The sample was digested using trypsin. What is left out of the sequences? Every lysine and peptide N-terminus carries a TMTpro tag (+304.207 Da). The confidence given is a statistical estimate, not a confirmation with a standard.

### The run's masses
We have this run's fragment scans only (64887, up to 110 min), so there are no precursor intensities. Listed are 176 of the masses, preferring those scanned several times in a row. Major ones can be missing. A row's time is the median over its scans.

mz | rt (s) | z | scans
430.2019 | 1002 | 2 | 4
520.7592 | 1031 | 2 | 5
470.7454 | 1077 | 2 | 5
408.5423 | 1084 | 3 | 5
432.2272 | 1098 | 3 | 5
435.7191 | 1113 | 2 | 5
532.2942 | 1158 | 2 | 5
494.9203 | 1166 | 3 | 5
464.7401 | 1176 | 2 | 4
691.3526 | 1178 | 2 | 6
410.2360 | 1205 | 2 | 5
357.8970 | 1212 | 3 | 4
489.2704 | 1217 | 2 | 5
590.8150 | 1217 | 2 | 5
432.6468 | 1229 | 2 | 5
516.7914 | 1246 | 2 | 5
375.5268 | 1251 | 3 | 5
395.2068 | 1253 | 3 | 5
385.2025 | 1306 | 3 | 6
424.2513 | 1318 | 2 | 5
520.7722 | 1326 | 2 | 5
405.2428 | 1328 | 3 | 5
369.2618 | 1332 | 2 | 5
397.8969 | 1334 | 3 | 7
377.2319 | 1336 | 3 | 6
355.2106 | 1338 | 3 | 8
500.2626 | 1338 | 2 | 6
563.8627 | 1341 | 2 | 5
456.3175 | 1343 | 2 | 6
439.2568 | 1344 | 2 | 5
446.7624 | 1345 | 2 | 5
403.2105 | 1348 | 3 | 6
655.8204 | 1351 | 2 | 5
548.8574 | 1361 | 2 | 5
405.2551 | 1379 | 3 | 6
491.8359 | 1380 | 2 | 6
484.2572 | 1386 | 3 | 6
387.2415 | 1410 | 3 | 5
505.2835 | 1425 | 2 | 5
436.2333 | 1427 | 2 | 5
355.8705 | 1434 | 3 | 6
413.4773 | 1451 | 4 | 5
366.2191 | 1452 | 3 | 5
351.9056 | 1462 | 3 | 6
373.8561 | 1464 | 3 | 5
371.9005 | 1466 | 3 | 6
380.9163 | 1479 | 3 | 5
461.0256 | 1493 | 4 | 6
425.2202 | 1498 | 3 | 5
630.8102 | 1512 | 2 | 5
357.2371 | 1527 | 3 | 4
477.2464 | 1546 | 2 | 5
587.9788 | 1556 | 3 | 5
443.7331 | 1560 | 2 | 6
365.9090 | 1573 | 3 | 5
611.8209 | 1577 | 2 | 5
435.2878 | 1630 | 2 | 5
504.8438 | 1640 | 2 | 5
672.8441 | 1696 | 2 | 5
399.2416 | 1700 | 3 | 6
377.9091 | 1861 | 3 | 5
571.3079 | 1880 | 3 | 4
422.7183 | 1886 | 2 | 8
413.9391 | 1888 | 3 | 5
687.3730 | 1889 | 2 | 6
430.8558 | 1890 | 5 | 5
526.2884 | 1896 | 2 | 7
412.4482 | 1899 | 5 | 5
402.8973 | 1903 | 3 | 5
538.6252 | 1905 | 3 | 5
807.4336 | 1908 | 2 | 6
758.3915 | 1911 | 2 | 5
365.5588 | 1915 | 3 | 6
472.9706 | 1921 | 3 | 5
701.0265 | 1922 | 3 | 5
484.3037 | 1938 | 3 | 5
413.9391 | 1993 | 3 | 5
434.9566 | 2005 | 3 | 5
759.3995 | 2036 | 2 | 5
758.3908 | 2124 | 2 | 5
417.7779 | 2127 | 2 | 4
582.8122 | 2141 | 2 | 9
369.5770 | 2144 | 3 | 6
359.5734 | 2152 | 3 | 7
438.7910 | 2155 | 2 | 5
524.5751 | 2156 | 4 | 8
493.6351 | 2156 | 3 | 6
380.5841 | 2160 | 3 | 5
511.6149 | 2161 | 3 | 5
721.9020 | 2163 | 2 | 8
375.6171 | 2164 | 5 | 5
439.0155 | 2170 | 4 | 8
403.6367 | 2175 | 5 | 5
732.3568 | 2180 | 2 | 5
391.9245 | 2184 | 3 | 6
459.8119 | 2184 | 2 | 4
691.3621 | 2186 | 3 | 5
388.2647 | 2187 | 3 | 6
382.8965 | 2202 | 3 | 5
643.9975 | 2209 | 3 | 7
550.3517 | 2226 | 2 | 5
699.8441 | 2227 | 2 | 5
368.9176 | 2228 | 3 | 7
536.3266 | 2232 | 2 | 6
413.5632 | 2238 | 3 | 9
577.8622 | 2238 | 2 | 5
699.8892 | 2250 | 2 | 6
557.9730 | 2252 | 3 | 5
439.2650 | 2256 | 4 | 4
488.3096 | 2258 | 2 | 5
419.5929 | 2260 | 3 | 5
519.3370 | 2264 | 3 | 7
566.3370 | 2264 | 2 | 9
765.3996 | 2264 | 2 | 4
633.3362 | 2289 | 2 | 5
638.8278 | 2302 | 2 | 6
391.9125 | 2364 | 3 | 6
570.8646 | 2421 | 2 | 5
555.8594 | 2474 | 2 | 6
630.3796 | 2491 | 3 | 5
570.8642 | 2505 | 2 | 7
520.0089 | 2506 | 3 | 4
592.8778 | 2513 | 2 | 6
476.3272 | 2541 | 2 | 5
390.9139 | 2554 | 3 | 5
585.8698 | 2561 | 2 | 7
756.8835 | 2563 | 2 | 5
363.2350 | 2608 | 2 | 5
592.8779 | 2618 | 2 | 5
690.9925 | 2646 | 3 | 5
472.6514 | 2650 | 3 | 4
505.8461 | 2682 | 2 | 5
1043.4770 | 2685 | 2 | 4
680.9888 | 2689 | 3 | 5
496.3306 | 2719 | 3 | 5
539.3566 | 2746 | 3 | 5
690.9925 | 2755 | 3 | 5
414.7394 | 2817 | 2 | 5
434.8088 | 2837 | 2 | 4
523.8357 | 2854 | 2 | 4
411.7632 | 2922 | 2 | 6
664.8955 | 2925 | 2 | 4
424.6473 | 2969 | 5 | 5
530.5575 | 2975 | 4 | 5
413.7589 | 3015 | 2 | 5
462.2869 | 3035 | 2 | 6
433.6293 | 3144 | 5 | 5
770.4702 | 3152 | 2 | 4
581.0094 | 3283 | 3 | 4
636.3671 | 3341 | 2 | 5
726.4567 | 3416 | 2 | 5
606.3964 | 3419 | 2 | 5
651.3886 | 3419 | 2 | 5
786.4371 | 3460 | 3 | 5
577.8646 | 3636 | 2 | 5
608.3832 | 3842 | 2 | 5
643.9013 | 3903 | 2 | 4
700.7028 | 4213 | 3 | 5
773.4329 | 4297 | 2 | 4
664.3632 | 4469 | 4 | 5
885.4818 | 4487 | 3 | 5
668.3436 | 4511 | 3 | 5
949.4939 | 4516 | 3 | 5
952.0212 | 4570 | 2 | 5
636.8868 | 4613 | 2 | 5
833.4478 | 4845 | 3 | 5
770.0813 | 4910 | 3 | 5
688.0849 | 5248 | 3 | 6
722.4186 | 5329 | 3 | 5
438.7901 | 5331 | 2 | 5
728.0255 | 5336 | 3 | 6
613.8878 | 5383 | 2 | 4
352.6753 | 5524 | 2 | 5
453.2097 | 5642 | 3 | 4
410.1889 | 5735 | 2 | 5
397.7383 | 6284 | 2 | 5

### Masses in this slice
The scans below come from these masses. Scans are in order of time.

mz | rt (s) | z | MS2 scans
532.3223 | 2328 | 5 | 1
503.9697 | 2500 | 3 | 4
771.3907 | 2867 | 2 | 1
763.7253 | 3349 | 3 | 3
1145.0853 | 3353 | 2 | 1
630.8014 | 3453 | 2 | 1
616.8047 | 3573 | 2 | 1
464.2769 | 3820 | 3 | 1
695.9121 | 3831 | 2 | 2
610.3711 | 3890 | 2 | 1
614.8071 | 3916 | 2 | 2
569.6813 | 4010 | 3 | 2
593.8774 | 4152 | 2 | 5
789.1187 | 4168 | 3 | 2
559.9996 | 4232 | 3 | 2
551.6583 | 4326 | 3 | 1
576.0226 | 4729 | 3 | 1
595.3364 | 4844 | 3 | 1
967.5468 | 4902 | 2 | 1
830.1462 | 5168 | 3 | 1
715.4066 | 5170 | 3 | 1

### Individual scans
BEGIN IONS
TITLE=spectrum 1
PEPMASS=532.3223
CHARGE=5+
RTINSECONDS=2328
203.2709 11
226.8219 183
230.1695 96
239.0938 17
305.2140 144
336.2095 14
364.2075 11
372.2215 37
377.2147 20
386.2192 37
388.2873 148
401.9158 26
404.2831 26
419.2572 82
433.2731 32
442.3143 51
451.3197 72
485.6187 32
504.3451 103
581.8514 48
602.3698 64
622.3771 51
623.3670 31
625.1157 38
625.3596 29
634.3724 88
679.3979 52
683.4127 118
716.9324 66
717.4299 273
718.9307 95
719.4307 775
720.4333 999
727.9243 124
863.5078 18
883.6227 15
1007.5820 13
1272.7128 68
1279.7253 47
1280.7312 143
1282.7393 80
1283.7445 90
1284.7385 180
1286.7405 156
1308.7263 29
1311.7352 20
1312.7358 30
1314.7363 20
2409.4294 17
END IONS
Ion assignments: cleaved tag at 305.21; y8++ at 727.92; b3 at 634.37; y1 at 451.32; b5++ at 602.37; y7++ at 679.40; y6++ at 622.38; b4++ at 386.22; y8+++ at 485.62; y3 at 623.37; b1 at 404.28; b5+++ at 401.92; b4-H2O++ at 377.21
Peptide candidates: {"VETHKPNSTKGDK": "firm"}

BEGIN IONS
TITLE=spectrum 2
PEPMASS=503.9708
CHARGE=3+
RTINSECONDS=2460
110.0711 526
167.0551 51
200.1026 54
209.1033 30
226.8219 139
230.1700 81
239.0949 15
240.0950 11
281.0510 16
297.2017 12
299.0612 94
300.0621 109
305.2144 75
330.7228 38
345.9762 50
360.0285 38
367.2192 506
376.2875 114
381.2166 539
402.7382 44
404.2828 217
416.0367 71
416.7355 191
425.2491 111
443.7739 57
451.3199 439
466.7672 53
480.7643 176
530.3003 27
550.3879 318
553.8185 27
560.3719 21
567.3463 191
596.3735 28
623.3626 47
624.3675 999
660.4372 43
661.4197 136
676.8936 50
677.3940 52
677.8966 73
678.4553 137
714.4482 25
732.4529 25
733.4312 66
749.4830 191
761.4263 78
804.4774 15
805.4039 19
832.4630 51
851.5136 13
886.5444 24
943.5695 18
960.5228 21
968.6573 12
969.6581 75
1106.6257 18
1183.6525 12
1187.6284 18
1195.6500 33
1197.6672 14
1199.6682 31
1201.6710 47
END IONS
Ion assignments: b3 at 624.37; b4++ at 381.22; imm(H) at 110.07; y1 at 451.32; y2 at 550.39; b1 at 404.28; y4 at 749.48; b2 at 567.35; b5++ at 416.74; b6++ at 480.76; y3-NH3 at 661.42; a1 at 376.29; b4 at 761.43; cleaved tag at 305.21; a4 at 733.43; y5++ at 443.77; AQ internal at 200.10; b5 at 832.46; y3-H2O at 660.44; HA internal at 209.10; a3 at 596.37; b7++ at 530.30; y7++ at 553.82; y4-NH3 at 732.45; y5 at 886.54; b6 at 960.52; y6 at 943.57; y7 at 1106.63
Peptide candidates: {"VYGHAQVK": "firm"}

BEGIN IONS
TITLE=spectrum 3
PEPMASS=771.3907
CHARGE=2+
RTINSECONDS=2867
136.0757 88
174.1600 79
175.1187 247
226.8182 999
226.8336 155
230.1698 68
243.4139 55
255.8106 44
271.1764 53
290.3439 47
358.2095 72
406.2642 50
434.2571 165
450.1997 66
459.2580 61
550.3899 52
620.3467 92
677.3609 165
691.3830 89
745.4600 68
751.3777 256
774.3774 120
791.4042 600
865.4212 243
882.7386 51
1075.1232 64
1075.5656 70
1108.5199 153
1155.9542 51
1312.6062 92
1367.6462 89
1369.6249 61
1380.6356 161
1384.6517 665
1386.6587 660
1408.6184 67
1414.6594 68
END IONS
Ion assignments: y6 at 791.40; b4 at 751.38; y1 at 175.12; b5 at 865.42; y5 at 677.36; b1 at 434.26; y9 at 1108.52; y6-NH3 at 774.38; imm(Y) at 136.08; b7 at 1075.57; y3-NH3 at 450.20; a1 at 406.26
Peptide candidates: {"ETTDNPLYER": "firm"}

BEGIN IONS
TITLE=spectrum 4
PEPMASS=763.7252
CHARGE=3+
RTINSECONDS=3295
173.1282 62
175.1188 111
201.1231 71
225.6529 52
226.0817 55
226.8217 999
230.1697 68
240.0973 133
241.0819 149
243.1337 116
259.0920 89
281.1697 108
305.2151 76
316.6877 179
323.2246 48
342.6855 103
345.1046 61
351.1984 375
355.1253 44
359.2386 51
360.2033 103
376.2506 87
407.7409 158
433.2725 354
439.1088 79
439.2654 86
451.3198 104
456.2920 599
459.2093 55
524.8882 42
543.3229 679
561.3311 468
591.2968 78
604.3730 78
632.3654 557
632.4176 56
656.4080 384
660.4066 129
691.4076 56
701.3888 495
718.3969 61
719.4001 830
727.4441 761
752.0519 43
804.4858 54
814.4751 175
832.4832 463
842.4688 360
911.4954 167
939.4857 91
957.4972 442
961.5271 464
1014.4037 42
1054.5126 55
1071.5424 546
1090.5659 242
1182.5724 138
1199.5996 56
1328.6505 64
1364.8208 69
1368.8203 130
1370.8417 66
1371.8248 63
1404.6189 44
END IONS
Ion assignments: b4 at 719.40; y7 at 727.44; y5 at 543.32; y4 at 456.29; b3 at 632.37; y10 at 1071.54; b4-H2O at 701.39; b2 at 561.33; b6 at 961.53; b5 at 832.48; y9 at 957.50; y6 at 656.41; y8 at 842.47; b1 at 433.27; b7 at 1090.57; b5-H2O at 814.48; EE-H2O internal at 241.08; y11-NH3 at 1182.57; LE internal at 243.13; y1 at 175.12; y9-H2O at 939.49; EE internal at 259.09; y4-NH3 at 439.27; a3 at 604.37; y11-H2O++ at 591.30; cleaved tag at 305.22; SL internal at 201.12; y12 at 1328.65; SL-CO internal at 173.13; NN[Deamidated]D internal at 345.10; y11 at 1199.60; a4 at 691.41; y10-NH3 at 1054.51; SLEE internal at 459.21; a5 at 804.49; y3 at 359.24
Peptide candidates: {"QQASLEEQNN[Deamidated]DALSPAIR": "firm"}

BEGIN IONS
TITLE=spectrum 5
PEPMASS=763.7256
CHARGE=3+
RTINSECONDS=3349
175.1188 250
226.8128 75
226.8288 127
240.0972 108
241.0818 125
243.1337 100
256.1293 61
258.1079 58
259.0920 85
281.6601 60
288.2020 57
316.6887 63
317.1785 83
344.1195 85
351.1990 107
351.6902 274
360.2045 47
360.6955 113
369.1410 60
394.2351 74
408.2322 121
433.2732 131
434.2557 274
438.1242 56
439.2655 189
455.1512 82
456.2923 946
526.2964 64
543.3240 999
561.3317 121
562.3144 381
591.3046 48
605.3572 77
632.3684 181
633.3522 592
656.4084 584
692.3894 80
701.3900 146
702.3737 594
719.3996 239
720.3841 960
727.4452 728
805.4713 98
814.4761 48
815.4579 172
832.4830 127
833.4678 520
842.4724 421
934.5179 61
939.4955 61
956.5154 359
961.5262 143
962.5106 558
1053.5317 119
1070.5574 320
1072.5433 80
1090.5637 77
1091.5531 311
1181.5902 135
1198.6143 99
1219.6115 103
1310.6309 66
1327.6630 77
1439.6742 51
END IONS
The same precursor as scan 4. A modification may sit on another residue here, which would move the fragments between the two sites. The peaks in common include that scan's y1, y4, y5, y6, y7 and y8.
Ion assignments: y5 at 543.32; b4 at 720.38; y4 at 456.29; y7 at 727.45; b4-H2O at 702.37; b3 at 633.35; y6 at 656.41; b6 at 962.51; b5 at 833.47; y8 at 842.47; b2 at 562.31; y9 at 956.52; y10 at 1070.56; b7 at 1091.55; b1 at 434.26; y1 at 175.12; y4-NH3 at 439.27; b5-H2O at 815.46; y11-NH3 at 1181.59; EE-H2O internal at 241.08; y10-NH3 at 1053.53; EQ-H2O internal at 240.10; b8 at 1219.61; LE internal at 243.13; y11 at 1198.61; a5 at 805.47; EE internal at 259.09; NND internal at 344.12; a4 at 692.39; a3 at 605.36; y12 at 1327.66; y12-NH3 at 1310.63; y5-NH3 at 526.30; y9-NH3 at 939.50; a6 at 934.52; SPA internal at 256.13; EQ internal at 258.11; y2 at 288.20; y13-NH3 at 1439.67; y11-NH3++ at 591.30
Peptide candidates: {"Q[Deamidated]QASLEEQNNDALSPAIR": "fair", "QQ[Deamidated]ASLEEQNNDALSPAIR": "speculative"}
The fragments leave the site open.

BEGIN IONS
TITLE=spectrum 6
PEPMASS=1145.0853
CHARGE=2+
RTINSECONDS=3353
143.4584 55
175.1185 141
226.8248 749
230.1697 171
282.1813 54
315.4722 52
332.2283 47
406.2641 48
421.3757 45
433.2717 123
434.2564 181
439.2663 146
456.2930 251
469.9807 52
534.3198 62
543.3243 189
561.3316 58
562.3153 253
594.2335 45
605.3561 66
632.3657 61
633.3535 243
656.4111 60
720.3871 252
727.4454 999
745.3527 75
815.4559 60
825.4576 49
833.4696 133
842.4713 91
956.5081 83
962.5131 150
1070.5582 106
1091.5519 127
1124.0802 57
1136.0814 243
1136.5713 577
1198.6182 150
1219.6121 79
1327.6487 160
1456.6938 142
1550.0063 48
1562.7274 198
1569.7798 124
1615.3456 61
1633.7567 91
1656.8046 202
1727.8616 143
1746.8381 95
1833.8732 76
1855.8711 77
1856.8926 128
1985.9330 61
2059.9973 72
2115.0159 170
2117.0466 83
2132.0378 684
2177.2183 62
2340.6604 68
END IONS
Same neutral mass as scan 4, in a different charge state. A modification may sit on another residue here, which would move the fragments between the two sites. Shared peaks include scan 4's b1, y1, y4, y5, y6, y7 and y8.
Ion assignments: y7 at 727.45; prec-NH3++ at 1136.57; b2 at 562.32; b4 at 720.39; y4 at 456.29; b3 at 633.35; prec-H2O++ at 1136.08; y15 at 1656.80; b11 at 1562.73; y5 at 543.32; y12 at 1327.65; y11 at 1198.62; b6 at 962.51; y4-NH3 at 439.27; y16 at 1727.86; y13 at 1456.69; y1 at 175.12; b5 at 833.47; y17 at 1856.89; b7 at 1091.55; y14 at 1569.78; b1 at 433.27; y10 at 1070.56; b13 at 1746.84; y8 at 842.47; b12 at 1633.76; y9 at 956.51; b8 at 1219.61; b14 at 1833.87; a3 at 605.36; a2 at 534.32; b5-H2O at 815.46; y6 at 656.41; PAI internal at 282.18; y8-NH3 at 825.46
Peptide candidates: {"QQ[Deamidated]ASLEEQNNDALSPAIR": "fair", "Q[Deamidated]QASLEEQNNDALSPAIR": "speculative"}
The fragments leave the site open.

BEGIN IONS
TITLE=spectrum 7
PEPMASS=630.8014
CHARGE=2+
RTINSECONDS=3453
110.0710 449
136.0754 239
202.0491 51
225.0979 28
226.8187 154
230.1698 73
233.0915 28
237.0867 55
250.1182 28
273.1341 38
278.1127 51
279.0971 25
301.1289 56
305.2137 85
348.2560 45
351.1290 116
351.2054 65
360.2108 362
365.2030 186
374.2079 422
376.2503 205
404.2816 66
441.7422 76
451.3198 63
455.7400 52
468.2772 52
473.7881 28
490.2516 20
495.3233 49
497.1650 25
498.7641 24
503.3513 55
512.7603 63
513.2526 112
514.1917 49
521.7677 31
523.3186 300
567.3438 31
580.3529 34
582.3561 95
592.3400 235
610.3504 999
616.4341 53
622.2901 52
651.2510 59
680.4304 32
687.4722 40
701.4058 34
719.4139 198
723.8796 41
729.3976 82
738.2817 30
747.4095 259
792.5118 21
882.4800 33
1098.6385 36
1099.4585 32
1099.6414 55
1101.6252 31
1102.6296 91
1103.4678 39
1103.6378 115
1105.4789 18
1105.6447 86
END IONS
Ion assignments: b3 at 610.35; imm(H) at 110.07; b4++ at 374.21; b2 at 523.32; b4 at 747.41; imm(Y) at 136.08; b3-H2O at 592.34; b1 at 376.25; a4 at 719.41; b4-H2O++ at 365.20; y2 at 351.13; a3 at 582.36; cleaved tag at 305.21; b4-H2O at 729.40; b6++ at 512.76; y4 at 651.25; HY internal at 301.13; y1 at 237.09; b5++ at 455.74; prec-NH3++ at 622.29; YN internal at 278.11; y3 at 514.19; a2 at 495.32; a1 at 348.26; HY-CO internal at 273.13; y5 at 738.28; YN-CO internal at 250.12; SH internal at 225.10; y3-NH3 at 497.17
Peptide candidates: {"AFSHYNW[Dioxidation]": "good"}

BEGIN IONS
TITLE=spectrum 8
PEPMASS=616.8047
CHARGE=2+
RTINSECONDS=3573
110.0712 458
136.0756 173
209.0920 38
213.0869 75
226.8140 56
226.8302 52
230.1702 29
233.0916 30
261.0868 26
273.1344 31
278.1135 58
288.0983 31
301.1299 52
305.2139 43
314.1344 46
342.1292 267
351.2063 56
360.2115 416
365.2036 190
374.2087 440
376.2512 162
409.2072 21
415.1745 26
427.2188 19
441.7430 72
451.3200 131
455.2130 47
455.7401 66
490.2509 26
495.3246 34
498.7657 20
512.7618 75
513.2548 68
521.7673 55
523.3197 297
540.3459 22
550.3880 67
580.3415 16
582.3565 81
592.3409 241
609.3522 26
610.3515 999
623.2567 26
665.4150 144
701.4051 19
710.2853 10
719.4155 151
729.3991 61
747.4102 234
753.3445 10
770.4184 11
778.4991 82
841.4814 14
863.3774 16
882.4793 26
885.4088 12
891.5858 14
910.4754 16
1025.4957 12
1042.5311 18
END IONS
Relative to scan 7, the neutral mass is about 27.99 Da lighter. Recurring here: that scan's b1, b2, b3, b4, b4++, b5++ and b6++. Moved by the same mass: that scan's y1 to 209.09, y4 to 623.26, y5 to 710.29.
Ion assignments: b3 at 610.35; imm(H) at 110.07; b4++ at 374.21; b2 at 523.32; b3-H2O at 592.34; b4 at 747.41; b4-H2O++ at 365.20; imm(Y) at 136.08; b1 at 376.25; a4 at 719.42; a3 at 582.36; b6++ at 512.76; b5++ at 455.74; b4-H2O at 729.40; YN internal at 278.11; HY internal at 301.13; cleaved tag at 305.21; y1 at 209.09; a2 at 495.32; HY-CO internal at 273.13; y4 at 623.26; a5 at 882.48; HYN internal at 415.17; b5 at 910.48; y5 at 710.29
Peptide candidates: {"AFSHYNW[Trp->Kynurenin]": "good"}

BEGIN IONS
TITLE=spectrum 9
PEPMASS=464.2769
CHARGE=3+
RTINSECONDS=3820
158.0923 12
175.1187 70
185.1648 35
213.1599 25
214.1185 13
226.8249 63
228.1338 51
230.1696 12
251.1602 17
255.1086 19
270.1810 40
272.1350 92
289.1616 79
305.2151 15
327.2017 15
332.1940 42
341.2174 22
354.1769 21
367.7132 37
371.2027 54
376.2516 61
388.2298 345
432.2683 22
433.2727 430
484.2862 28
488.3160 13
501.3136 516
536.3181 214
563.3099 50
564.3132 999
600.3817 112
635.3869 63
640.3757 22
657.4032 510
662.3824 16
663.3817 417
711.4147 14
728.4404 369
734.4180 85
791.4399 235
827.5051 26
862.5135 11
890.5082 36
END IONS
Ion assignments: b3 at 564.31; y4 at 501.31; y6 at 657.40; b2 at 433.27; b4 at 663.38; y7 at 728.44; y3 at 388.23; b6 at 791.44; a3 at 536.32; y5 at 600.38; y2-NH3 at 272.14; b5 at 734.42; y2 at 289.16; y1 at 175.12; a4 at 635.39; b1 at 376.25; y3-NH3 at 371.20; VAG internal at 228.13; GVI internal at 270.18; b7 at 890.51; VI-CO internal at 185.16; y4-NH3 at 484.29; y8 at 827.51; VI internal at 213.16; AGVI internal at 341.22; y6-NH3 at 640.38; y4++ at 251.16; IVN internal at 327.20; cleaved tag at 305.22; y7-NH3 at 711.41; VN internal at 214.12; y1-NH3 at 158.09; a7 at 862.51
Peptide candidates: {"AGMVAGVIVNR": "firm"}

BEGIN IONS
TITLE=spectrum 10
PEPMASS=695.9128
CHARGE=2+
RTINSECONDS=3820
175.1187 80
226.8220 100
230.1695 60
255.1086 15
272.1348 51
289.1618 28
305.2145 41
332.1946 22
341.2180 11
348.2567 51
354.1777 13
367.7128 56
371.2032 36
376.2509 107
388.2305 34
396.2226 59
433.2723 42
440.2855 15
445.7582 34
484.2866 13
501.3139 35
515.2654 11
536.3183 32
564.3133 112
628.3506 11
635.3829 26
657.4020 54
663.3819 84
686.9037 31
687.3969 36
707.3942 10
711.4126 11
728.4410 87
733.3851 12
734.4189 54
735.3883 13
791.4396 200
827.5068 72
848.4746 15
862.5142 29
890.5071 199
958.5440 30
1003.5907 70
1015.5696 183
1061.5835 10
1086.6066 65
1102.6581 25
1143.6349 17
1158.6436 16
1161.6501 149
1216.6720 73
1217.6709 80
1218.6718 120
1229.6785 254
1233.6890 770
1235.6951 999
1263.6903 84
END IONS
The same neutral mass as scan 9, at another charge and at about the same time. The peaks in common include scan 9's b7, y1, y2, y3, y4, y6, y7 and y8.
Ion assignments: b6 at 791.44; b7 at 890.51; y10 at 1015.57; b3 at 564.31; b1 at 376.25; y7 at 728.44; b4 at 663.38; y1 at 175.12; y8 at 827.51; b8 at 1003.59; y6 at 657.40; b5 at 734.42; y2-NH3 at 272.13; a1 at 348.26; b2 at 433.27; cleaved tag at 305.21; y3-NH3 at 371.20; prec-NH3++ at 687.40; y4 at 501.31; y3 at 388.23; a3 at 536.32; prec-H2O++ at 686.90; y9 at 958.54; a7 at 862.51; y2 at 289.16; a4 at 635.38; b9 at 1102.66; y4-NH3 at 484.29; y7-NH3 at 711.41; AGVI internal at 341.22
Peptide candidates: {"AGMVAGVIVNR": "firm"}

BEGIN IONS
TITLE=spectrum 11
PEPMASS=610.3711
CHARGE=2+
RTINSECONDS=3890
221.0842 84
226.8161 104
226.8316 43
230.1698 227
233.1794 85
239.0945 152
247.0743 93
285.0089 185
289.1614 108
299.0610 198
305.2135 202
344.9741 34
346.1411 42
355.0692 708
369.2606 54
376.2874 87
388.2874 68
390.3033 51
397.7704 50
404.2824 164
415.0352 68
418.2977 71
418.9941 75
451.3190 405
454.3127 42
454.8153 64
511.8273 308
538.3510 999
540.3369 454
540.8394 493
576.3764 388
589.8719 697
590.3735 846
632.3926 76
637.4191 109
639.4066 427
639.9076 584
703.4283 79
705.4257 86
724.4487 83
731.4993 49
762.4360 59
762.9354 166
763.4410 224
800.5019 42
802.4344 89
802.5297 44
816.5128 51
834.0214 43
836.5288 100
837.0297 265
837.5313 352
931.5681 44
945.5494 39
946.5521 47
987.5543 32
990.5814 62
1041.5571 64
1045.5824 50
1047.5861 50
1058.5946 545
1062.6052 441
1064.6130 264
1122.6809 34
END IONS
Ion assignments: cleaved tag at 305.21; y2 at 289.16; y7 at 802.43; b1 at 418.30; a1 at 390.30; b4 at 731.50; b5 at 802.53; b6 at 931.57
Peptide candidates: {"IISLAENR": "speculative"}

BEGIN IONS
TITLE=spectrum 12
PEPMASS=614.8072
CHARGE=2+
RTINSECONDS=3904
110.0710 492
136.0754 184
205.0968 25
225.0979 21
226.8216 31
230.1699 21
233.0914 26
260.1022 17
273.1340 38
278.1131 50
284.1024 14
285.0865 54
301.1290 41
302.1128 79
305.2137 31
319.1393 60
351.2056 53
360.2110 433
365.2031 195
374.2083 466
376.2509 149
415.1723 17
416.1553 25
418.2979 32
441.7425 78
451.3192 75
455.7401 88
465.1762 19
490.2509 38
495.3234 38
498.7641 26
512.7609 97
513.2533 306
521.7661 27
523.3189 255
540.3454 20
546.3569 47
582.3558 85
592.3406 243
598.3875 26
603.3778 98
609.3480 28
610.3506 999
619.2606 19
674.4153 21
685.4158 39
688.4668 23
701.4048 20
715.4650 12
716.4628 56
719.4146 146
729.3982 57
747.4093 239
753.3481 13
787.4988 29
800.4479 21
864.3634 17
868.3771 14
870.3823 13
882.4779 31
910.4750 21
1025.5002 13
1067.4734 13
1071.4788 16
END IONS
Relative to scan 8, this peptide measures about 4.00 Da lighter. The peaks in common include that scan's b1, b2, b3, b4, b4++, b5, b5++ and b6++. Moved by the same mass: that scan's y1 to 205.10, y4 to 619.26.
Ion assignments: b3 at 610.35; imm(H) at 110.07; b4++ at 374.21; b2 at 523.32; b3-H2O at 592.34; b4 at 747.41; b4-H2O++ at 365.20; imm(Y) at 136.08; b1 at 376.25; a4 at 719.41; b6++ at 512.76; b5++ at 455.74; a3 at 582.36; y2-NH3 at 302.11; y2 at 319.14; b4-H2O at 729.40; YN internal at 278.11; y2-H2O at 301.13; a2 at 495.32; cleaved tag at 305.21; a5 at 882.48; y1 at 205.10; SH internal at 225.10; b5 at 910.48; y3-NH3 at 465.18; y4 at 619.26; HYN internal at 415.17
Peptide candidates: {"AFSHYNW": "firm"}

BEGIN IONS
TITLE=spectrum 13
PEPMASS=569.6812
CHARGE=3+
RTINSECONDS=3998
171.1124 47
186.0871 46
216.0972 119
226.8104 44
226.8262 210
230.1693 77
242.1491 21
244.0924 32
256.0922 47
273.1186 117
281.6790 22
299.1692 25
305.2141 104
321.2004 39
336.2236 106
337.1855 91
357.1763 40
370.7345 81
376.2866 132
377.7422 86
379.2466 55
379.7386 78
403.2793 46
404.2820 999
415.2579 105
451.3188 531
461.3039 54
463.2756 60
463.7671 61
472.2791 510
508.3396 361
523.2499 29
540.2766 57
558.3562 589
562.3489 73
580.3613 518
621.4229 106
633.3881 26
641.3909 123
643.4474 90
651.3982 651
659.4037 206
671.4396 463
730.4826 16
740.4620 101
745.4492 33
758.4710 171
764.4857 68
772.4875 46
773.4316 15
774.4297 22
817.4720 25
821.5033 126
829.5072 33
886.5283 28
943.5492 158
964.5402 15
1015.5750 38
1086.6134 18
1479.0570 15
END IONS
Ion assignments: b1 at 404.28; y3 at 651.40; b3 at 558.36; y1 at 451.32; y2 at 580.36; b4 at 671.44; b5 at 758.47; b7 at 943.55; a1 at 376.29; y5 at 821.50; SQ internal at 216.10; SQG internal at 273.12; cleaved tag at 305.21; b5-H2O at 740.46; a4 at 643.45; y2-H2O at 562.35; y4 at 764.49; PGISQG internal at 540.28; GI internal at 171.11; QG internal at 186.09; b6 at 886.53; y3-H2O at 633.39; QGL internal at 299.17; y2-H2O++ at 281.68; GLA internal at 242.15
Peptide candidates: {"VPGISQGLAEK": "firm"}

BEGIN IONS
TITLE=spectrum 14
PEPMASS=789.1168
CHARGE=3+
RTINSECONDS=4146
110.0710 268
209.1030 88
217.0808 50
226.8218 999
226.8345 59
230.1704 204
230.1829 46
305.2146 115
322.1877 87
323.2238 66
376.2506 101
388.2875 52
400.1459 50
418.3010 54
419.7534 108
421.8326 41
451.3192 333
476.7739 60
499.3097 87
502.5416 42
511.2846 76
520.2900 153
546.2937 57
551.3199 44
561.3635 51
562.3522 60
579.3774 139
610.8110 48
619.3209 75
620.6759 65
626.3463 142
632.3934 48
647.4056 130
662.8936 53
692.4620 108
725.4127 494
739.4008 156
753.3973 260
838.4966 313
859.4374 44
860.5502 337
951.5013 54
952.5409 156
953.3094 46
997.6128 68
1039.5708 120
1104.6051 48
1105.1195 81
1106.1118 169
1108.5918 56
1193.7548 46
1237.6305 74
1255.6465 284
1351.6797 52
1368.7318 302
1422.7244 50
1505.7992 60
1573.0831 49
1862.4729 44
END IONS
Ion assignments: b4 at 725.41; y5 at 860.55; y1 at 451.32; b5 at 838.50; b10 at 1368.73; b9 at 1255.65; imm(H) at 110.07; b11++ at 753.40; b6 at 952.54; b3 at 626.35; y2 at 579.38; b7 at 1039.57; cleaved tag at 305.21; y3 at 692.46; b1 at 376.25; HA internal at 209.10; LHA internal at 322.19; y6++ at 499.31; b9-H2O at 1237.63; y6 at 997.61; b11 at 1505.80; y2-NH3 at 562.35; b8-H2O at 1108.59; y2-H2O at 561.36; SE internal at 217.08
Peptide candidates: {"ASYVLNSSELHAPLQK": "firm"}

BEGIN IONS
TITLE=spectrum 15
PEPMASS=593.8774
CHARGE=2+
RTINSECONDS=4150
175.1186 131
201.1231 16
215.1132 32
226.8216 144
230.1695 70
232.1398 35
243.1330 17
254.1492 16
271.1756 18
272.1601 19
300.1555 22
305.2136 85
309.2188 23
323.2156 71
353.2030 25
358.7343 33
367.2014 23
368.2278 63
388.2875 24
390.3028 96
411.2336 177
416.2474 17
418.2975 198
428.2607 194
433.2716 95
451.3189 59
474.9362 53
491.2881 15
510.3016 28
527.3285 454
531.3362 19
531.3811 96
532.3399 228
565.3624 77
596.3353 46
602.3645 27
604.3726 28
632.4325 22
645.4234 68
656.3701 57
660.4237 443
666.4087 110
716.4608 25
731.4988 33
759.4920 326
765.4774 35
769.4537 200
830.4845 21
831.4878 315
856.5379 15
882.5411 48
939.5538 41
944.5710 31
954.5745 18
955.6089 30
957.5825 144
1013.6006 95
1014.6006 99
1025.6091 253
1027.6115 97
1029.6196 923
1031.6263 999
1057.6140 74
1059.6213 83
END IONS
Ion assignments: y5 at 527.33; b3 at 660.42; b4 at 759.49; y7 at 769.45; b1 at 418.30; y4 at 428.26; y4-NH3 at 411.23; y1 at 175.12; b2 at 531.38; a1 at 390.30; cleaved tag at 305.21; y6 at 656.37; y2 at 232.14; a4 at 731.50; y2-NH3 at 215.11; b6 at 955.61; y5-NH3 at 510.30; a3 at 632.43; PVG internal at 254.15; b5 at 856.54
Peptide candidates: {"ILEVPVGR": "firm"}

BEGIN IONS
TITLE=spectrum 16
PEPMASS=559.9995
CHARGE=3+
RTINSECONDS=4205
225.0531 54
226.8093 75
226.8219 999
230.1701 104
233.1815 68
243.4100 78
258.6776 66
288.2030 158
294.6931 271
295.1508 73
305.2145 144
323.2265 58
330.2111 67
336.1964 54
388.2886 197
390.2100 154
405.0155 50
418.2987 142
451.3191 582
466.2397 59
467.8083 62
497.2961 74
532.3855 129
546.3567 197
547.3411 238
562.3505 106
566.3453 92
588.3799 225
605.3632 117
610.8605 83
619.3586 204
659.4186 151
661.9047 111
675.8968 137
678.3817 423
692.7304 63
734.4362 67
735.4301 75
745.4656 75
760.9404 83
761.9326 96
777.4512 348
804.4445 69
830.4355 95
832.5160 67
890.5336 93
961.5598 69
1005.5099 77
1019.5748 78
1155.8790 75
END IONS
Ion assignments: y1 at 451.32; b3 at 678.38; b4 at 777.45; y2++ at 294.69; b2 at 547.34; y2 at 588.38; y3 at 659.42; cleaved tag at 305.21; b1 at 418.30; b5 at 890.53; b6 at 1019.57; y3++ at 330.21
Peptide candidates: {"LEMVIEAHK": "firm"}

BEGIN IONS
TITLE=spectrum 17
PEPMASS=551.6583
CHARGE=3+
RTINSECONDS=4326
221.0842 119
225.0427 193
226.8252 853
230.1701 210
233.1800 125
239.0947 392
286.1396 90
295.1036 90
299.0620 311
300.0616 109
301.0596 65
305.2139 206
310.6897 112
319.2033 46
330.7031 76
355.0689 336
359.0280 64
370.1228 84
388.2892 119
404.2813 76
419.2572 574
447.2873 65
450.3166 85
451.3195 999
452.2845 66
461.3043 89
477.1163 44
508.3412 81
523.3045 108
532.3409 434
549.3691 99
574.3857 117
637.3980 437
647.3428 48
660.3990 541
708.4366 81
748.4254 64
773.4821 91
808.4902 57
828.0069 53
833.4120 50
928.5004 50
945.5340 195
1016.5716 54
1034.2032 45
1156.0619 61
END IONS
Ion assignments: y1 at 451.32; b1 at 419.26; b3 at 660.40; y2 at 637.40; b2 at 532.34; cleaved tag at 305.21; b6 at 945.53; y2-NH3++ at 310.69; b4 at 773.48; LGD internal at 286.14; y3 at 708.44; b7 at 1016.57; b6-NH3 at 928.50; y2++ at 319.20
Peptide candidates: {"NLQLGDAWK": "firm"}

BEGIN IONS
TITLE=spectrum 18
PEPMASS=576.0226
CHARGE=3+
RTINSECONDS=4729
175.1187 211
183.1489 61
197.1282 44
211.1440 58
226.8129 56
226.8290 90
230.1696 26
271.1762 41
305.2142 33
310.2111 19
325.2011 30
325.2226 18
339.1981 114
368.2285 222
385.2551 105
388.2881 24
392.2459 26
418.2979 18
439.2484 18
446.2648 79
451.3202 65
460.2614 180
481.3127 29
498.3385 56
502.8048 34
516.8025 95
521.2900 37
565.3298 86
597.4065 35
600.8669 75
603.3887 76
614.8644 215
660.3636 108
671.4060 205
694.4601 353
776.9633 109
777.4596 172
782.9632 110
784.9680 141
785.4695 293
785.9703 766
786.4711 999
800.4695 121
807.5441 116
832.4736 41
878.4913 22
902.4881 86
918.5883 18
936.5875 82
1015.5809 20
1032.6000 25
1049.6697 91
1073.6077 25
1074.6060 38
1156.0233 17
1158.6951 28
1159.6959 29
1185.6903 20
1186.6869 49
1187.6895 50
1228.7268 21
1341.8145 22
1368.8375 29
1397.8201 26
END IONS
Ion assignments: y6 at 694.46; y3-NH3 at 368.23; b8++ at 614.86; y1 at 175.12; b9++ at 671.41; b5++ at 460.26; y7 at 807.54; b3++ at 339.20; b3-NH3 at 660.36; y3 at 385.26; b6++ at 516.80; y9 at 1049.67; b7++ at 565.33; b5-NH3 at 902.49; y8 at 936.59; y10++ at 603.39; IP-CO internal at 183.15; IP internal at 211.14; y4 at 498.34; PV internal at 197.13; y2-NH3 at 271.18; b2 at 521.29; y5 at 597.41; cleaved tag at 305.21; y4-NH3 at 481.31; b1 at 392.25; b6 at 1032.60; b9 at 1341.81; b8 at 1228.73; b6-NH3 at 1015.58; IPV internal at 310.21
Peptide candidates: {"SERIEIPVLPLR": "firm"}

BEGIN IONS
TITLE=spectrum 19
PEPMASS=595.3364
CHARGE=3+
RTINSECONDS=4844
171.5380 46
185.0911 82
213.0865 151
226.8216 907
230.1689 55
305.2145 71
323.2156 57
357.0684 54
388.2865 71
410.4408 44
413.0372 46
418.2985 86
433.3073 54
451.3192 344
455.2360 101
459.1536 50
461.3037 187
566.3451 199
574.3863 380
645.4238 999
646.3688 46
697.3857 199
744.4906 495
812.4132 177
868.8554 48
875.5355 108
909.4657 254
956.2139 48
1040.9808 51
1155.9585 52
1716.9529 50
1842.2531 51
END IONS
Ion assignments: b4 at 645.42; b5 at 744.49; b3 at 574.39; y1 at 451.32; y5 at 909.47; y3 at 697.39; y2 at 566.35; b2 at 461.30; y4 at 812.41; PD internal at 213.09; b6 at 875.54; y5++ at 455.24; PD-CO internal at 185.09; cleaved tag at 305.21; a2 at 433.31; PDMD internal at 459.15
Peptide candidates: {"GVLAVMPDMDK": "firm"}

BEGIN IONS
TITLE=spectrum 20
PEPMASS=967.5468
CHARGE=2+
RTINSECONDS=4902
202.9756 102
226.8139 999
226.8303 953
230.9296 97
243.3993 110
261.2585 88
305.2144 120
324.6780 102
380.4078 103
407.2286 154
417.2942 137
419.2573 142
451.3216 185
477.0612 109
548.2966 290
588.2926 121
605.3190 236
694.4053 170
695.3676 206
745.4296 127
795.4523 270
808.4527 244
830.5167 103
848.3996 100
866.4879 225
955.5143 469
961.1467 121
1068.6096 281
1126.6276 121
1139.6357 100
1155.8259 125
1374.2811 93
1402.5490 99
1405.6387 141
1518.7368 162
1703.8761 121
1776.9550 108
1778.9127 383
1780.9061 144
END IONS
Ion assignments: b5 at 955.51; b2 at 548.30; b6 at 1068.61; y4 at 795.45; b4 at 808.45; y5 at 866.49; b3 at 695.37; y1 at 451.32; y3 at 694.41; b1 at 419.26; y7 at 1126.63; cleaved tag at 305.21; b7 at 1139.64
Peptide candidates: {"NEFIFIATNEK": "firm"}
Apparently also in the isolation window: LLASAAQENEPFWR/2 at m/z 968.52, with y4 at 605.32; y6 at 848.40; y12 at 1405.64; y13 at 1518.74

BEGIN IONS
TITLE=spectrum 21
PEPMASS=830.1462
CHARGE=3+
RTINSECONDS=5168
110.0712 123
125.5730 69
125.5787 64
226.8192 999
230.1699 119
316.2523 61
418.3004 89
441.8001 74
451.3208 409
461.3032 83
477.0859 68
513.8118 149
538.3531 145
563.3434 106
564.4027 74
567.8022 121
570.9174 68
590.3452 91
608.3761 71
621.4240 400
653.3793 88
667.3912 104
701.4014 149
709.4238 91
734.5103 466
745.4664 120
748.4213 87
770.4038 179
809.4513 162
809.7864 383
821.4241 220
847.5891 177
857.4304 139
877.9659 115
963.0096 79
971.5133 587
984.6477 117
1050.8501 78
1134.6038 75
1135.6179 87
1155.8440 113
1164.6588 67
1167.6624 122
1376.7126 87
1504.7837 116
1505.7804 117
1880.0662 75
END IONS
Ion assignments: y4 at 734.51; y1 at 451.32; y3 at 621.42; b13++ at 821.42; y5 at 847.59; imm(H) at 110.07; y6 at 984.65; b12 isotope at 1505.78; b12 at 1504.78; b14++ at 877.97; b3 at 590.35; b1 at 418.30; b11 at 1376.71; b5 at 748.42; b16++ at 963.01; b9 at 1134.60; y2 at 564.40
Peptide candidates: {"LGDASLSEGLEQHLLGLK": "firm"}

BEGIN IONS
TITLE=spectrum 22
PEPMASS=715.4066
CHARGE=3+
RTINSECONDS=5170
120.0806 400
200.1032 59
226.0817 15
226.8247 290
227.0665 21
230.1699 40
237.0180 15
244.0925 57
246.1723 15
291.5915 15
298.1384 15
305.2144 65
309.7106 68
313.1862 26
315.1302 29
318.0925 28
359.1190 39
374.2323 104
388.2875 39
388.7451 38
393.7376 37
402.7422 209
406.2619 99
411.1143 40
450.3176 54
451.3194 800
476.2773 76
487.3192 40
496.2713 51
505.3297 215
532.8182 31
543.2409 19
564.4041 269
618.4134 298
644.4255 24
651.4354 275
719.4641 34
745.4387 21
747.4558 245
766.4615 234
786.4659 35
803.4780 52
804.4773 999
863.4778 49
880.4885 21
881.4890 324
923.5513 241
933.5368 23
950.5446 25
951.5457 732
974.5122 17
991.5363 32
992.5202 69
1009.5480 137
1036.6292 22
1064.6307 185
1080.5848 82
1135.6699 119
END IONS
Ion assignments: b5 at 804.48; y1 at 451.32; b6 at 951.55; imm(F) at 120.08; y5 at 881.49; b3 at 618.41; y3 at 651.44; y2 at 564.40; b4 at 747.46; a6 at 923.55; y4 at 766.46; b2 at 505.33; b7 at 1064.63; y6 at 1009.55; b8 at 1135.67; b1 at 406.26; y7 at 1080.58; y6-NH3 at 992.52; cleaved tag at 305.21; AQ internal at 200.10; QD internal at 244.09; y6-H2O++ at 496.27; y5-H2O at 863.48; b2-H2O at 487.32; QDD internal at 359.12; b5-H2O at 786.47; a4 at 719.46; y6-H2O at 991.54; AQD internal at 315.13; DDS internal at 318.09; LAQ internal at 313.19; b6-H2O at 933.54; a7 at 1036.63
Peptide candidates: {"TVLEGFLAQDDSLK": "firm"}

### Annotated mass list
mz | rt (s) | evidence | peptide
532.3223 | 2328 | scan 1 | VETHKPNSTKGDK
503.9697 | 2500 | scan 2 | VYGHAQVK
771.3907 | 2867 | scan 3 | ETTDNPLYER
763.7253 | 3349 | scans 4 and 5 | QQASLEEQNN[Deamidated]DALSPAIR
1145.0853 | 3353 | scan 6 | QQ[Deamidated]ASLEEQNNDALSPAIR (site uncertain)
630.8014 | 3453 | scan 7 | AFSHYNW[Dioxidation]
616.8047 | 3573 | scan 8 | AFSHYNW[Trp->Kynurenin]
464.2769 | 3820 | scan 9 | AGMVAGVIVNR
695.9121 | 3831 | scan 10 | AGMVAGVIVNR
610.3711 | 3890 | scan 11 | IISLAENR (only a guess)
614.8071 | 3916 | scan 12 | AFSHYNW
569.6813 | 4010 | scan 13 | VPGISQGLAEK
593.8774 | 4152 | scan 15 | ILEVPVGR
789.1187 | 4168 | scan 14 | ASYVLNSSELHAPLQK
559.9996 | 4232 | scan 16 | LEMVIEAHK
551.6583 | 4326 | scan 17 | NLQLGDAWK
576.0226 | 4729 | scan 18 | SERIEIPVLPLR
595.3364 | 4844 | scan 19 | GVLAVMPDMDK
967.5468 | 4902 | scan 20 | NEFIFIATNEK
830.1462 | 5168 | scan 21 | LGDASLSEGLEQHLLGLK
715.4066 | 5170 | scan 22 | TVLEGFLAQDDSLK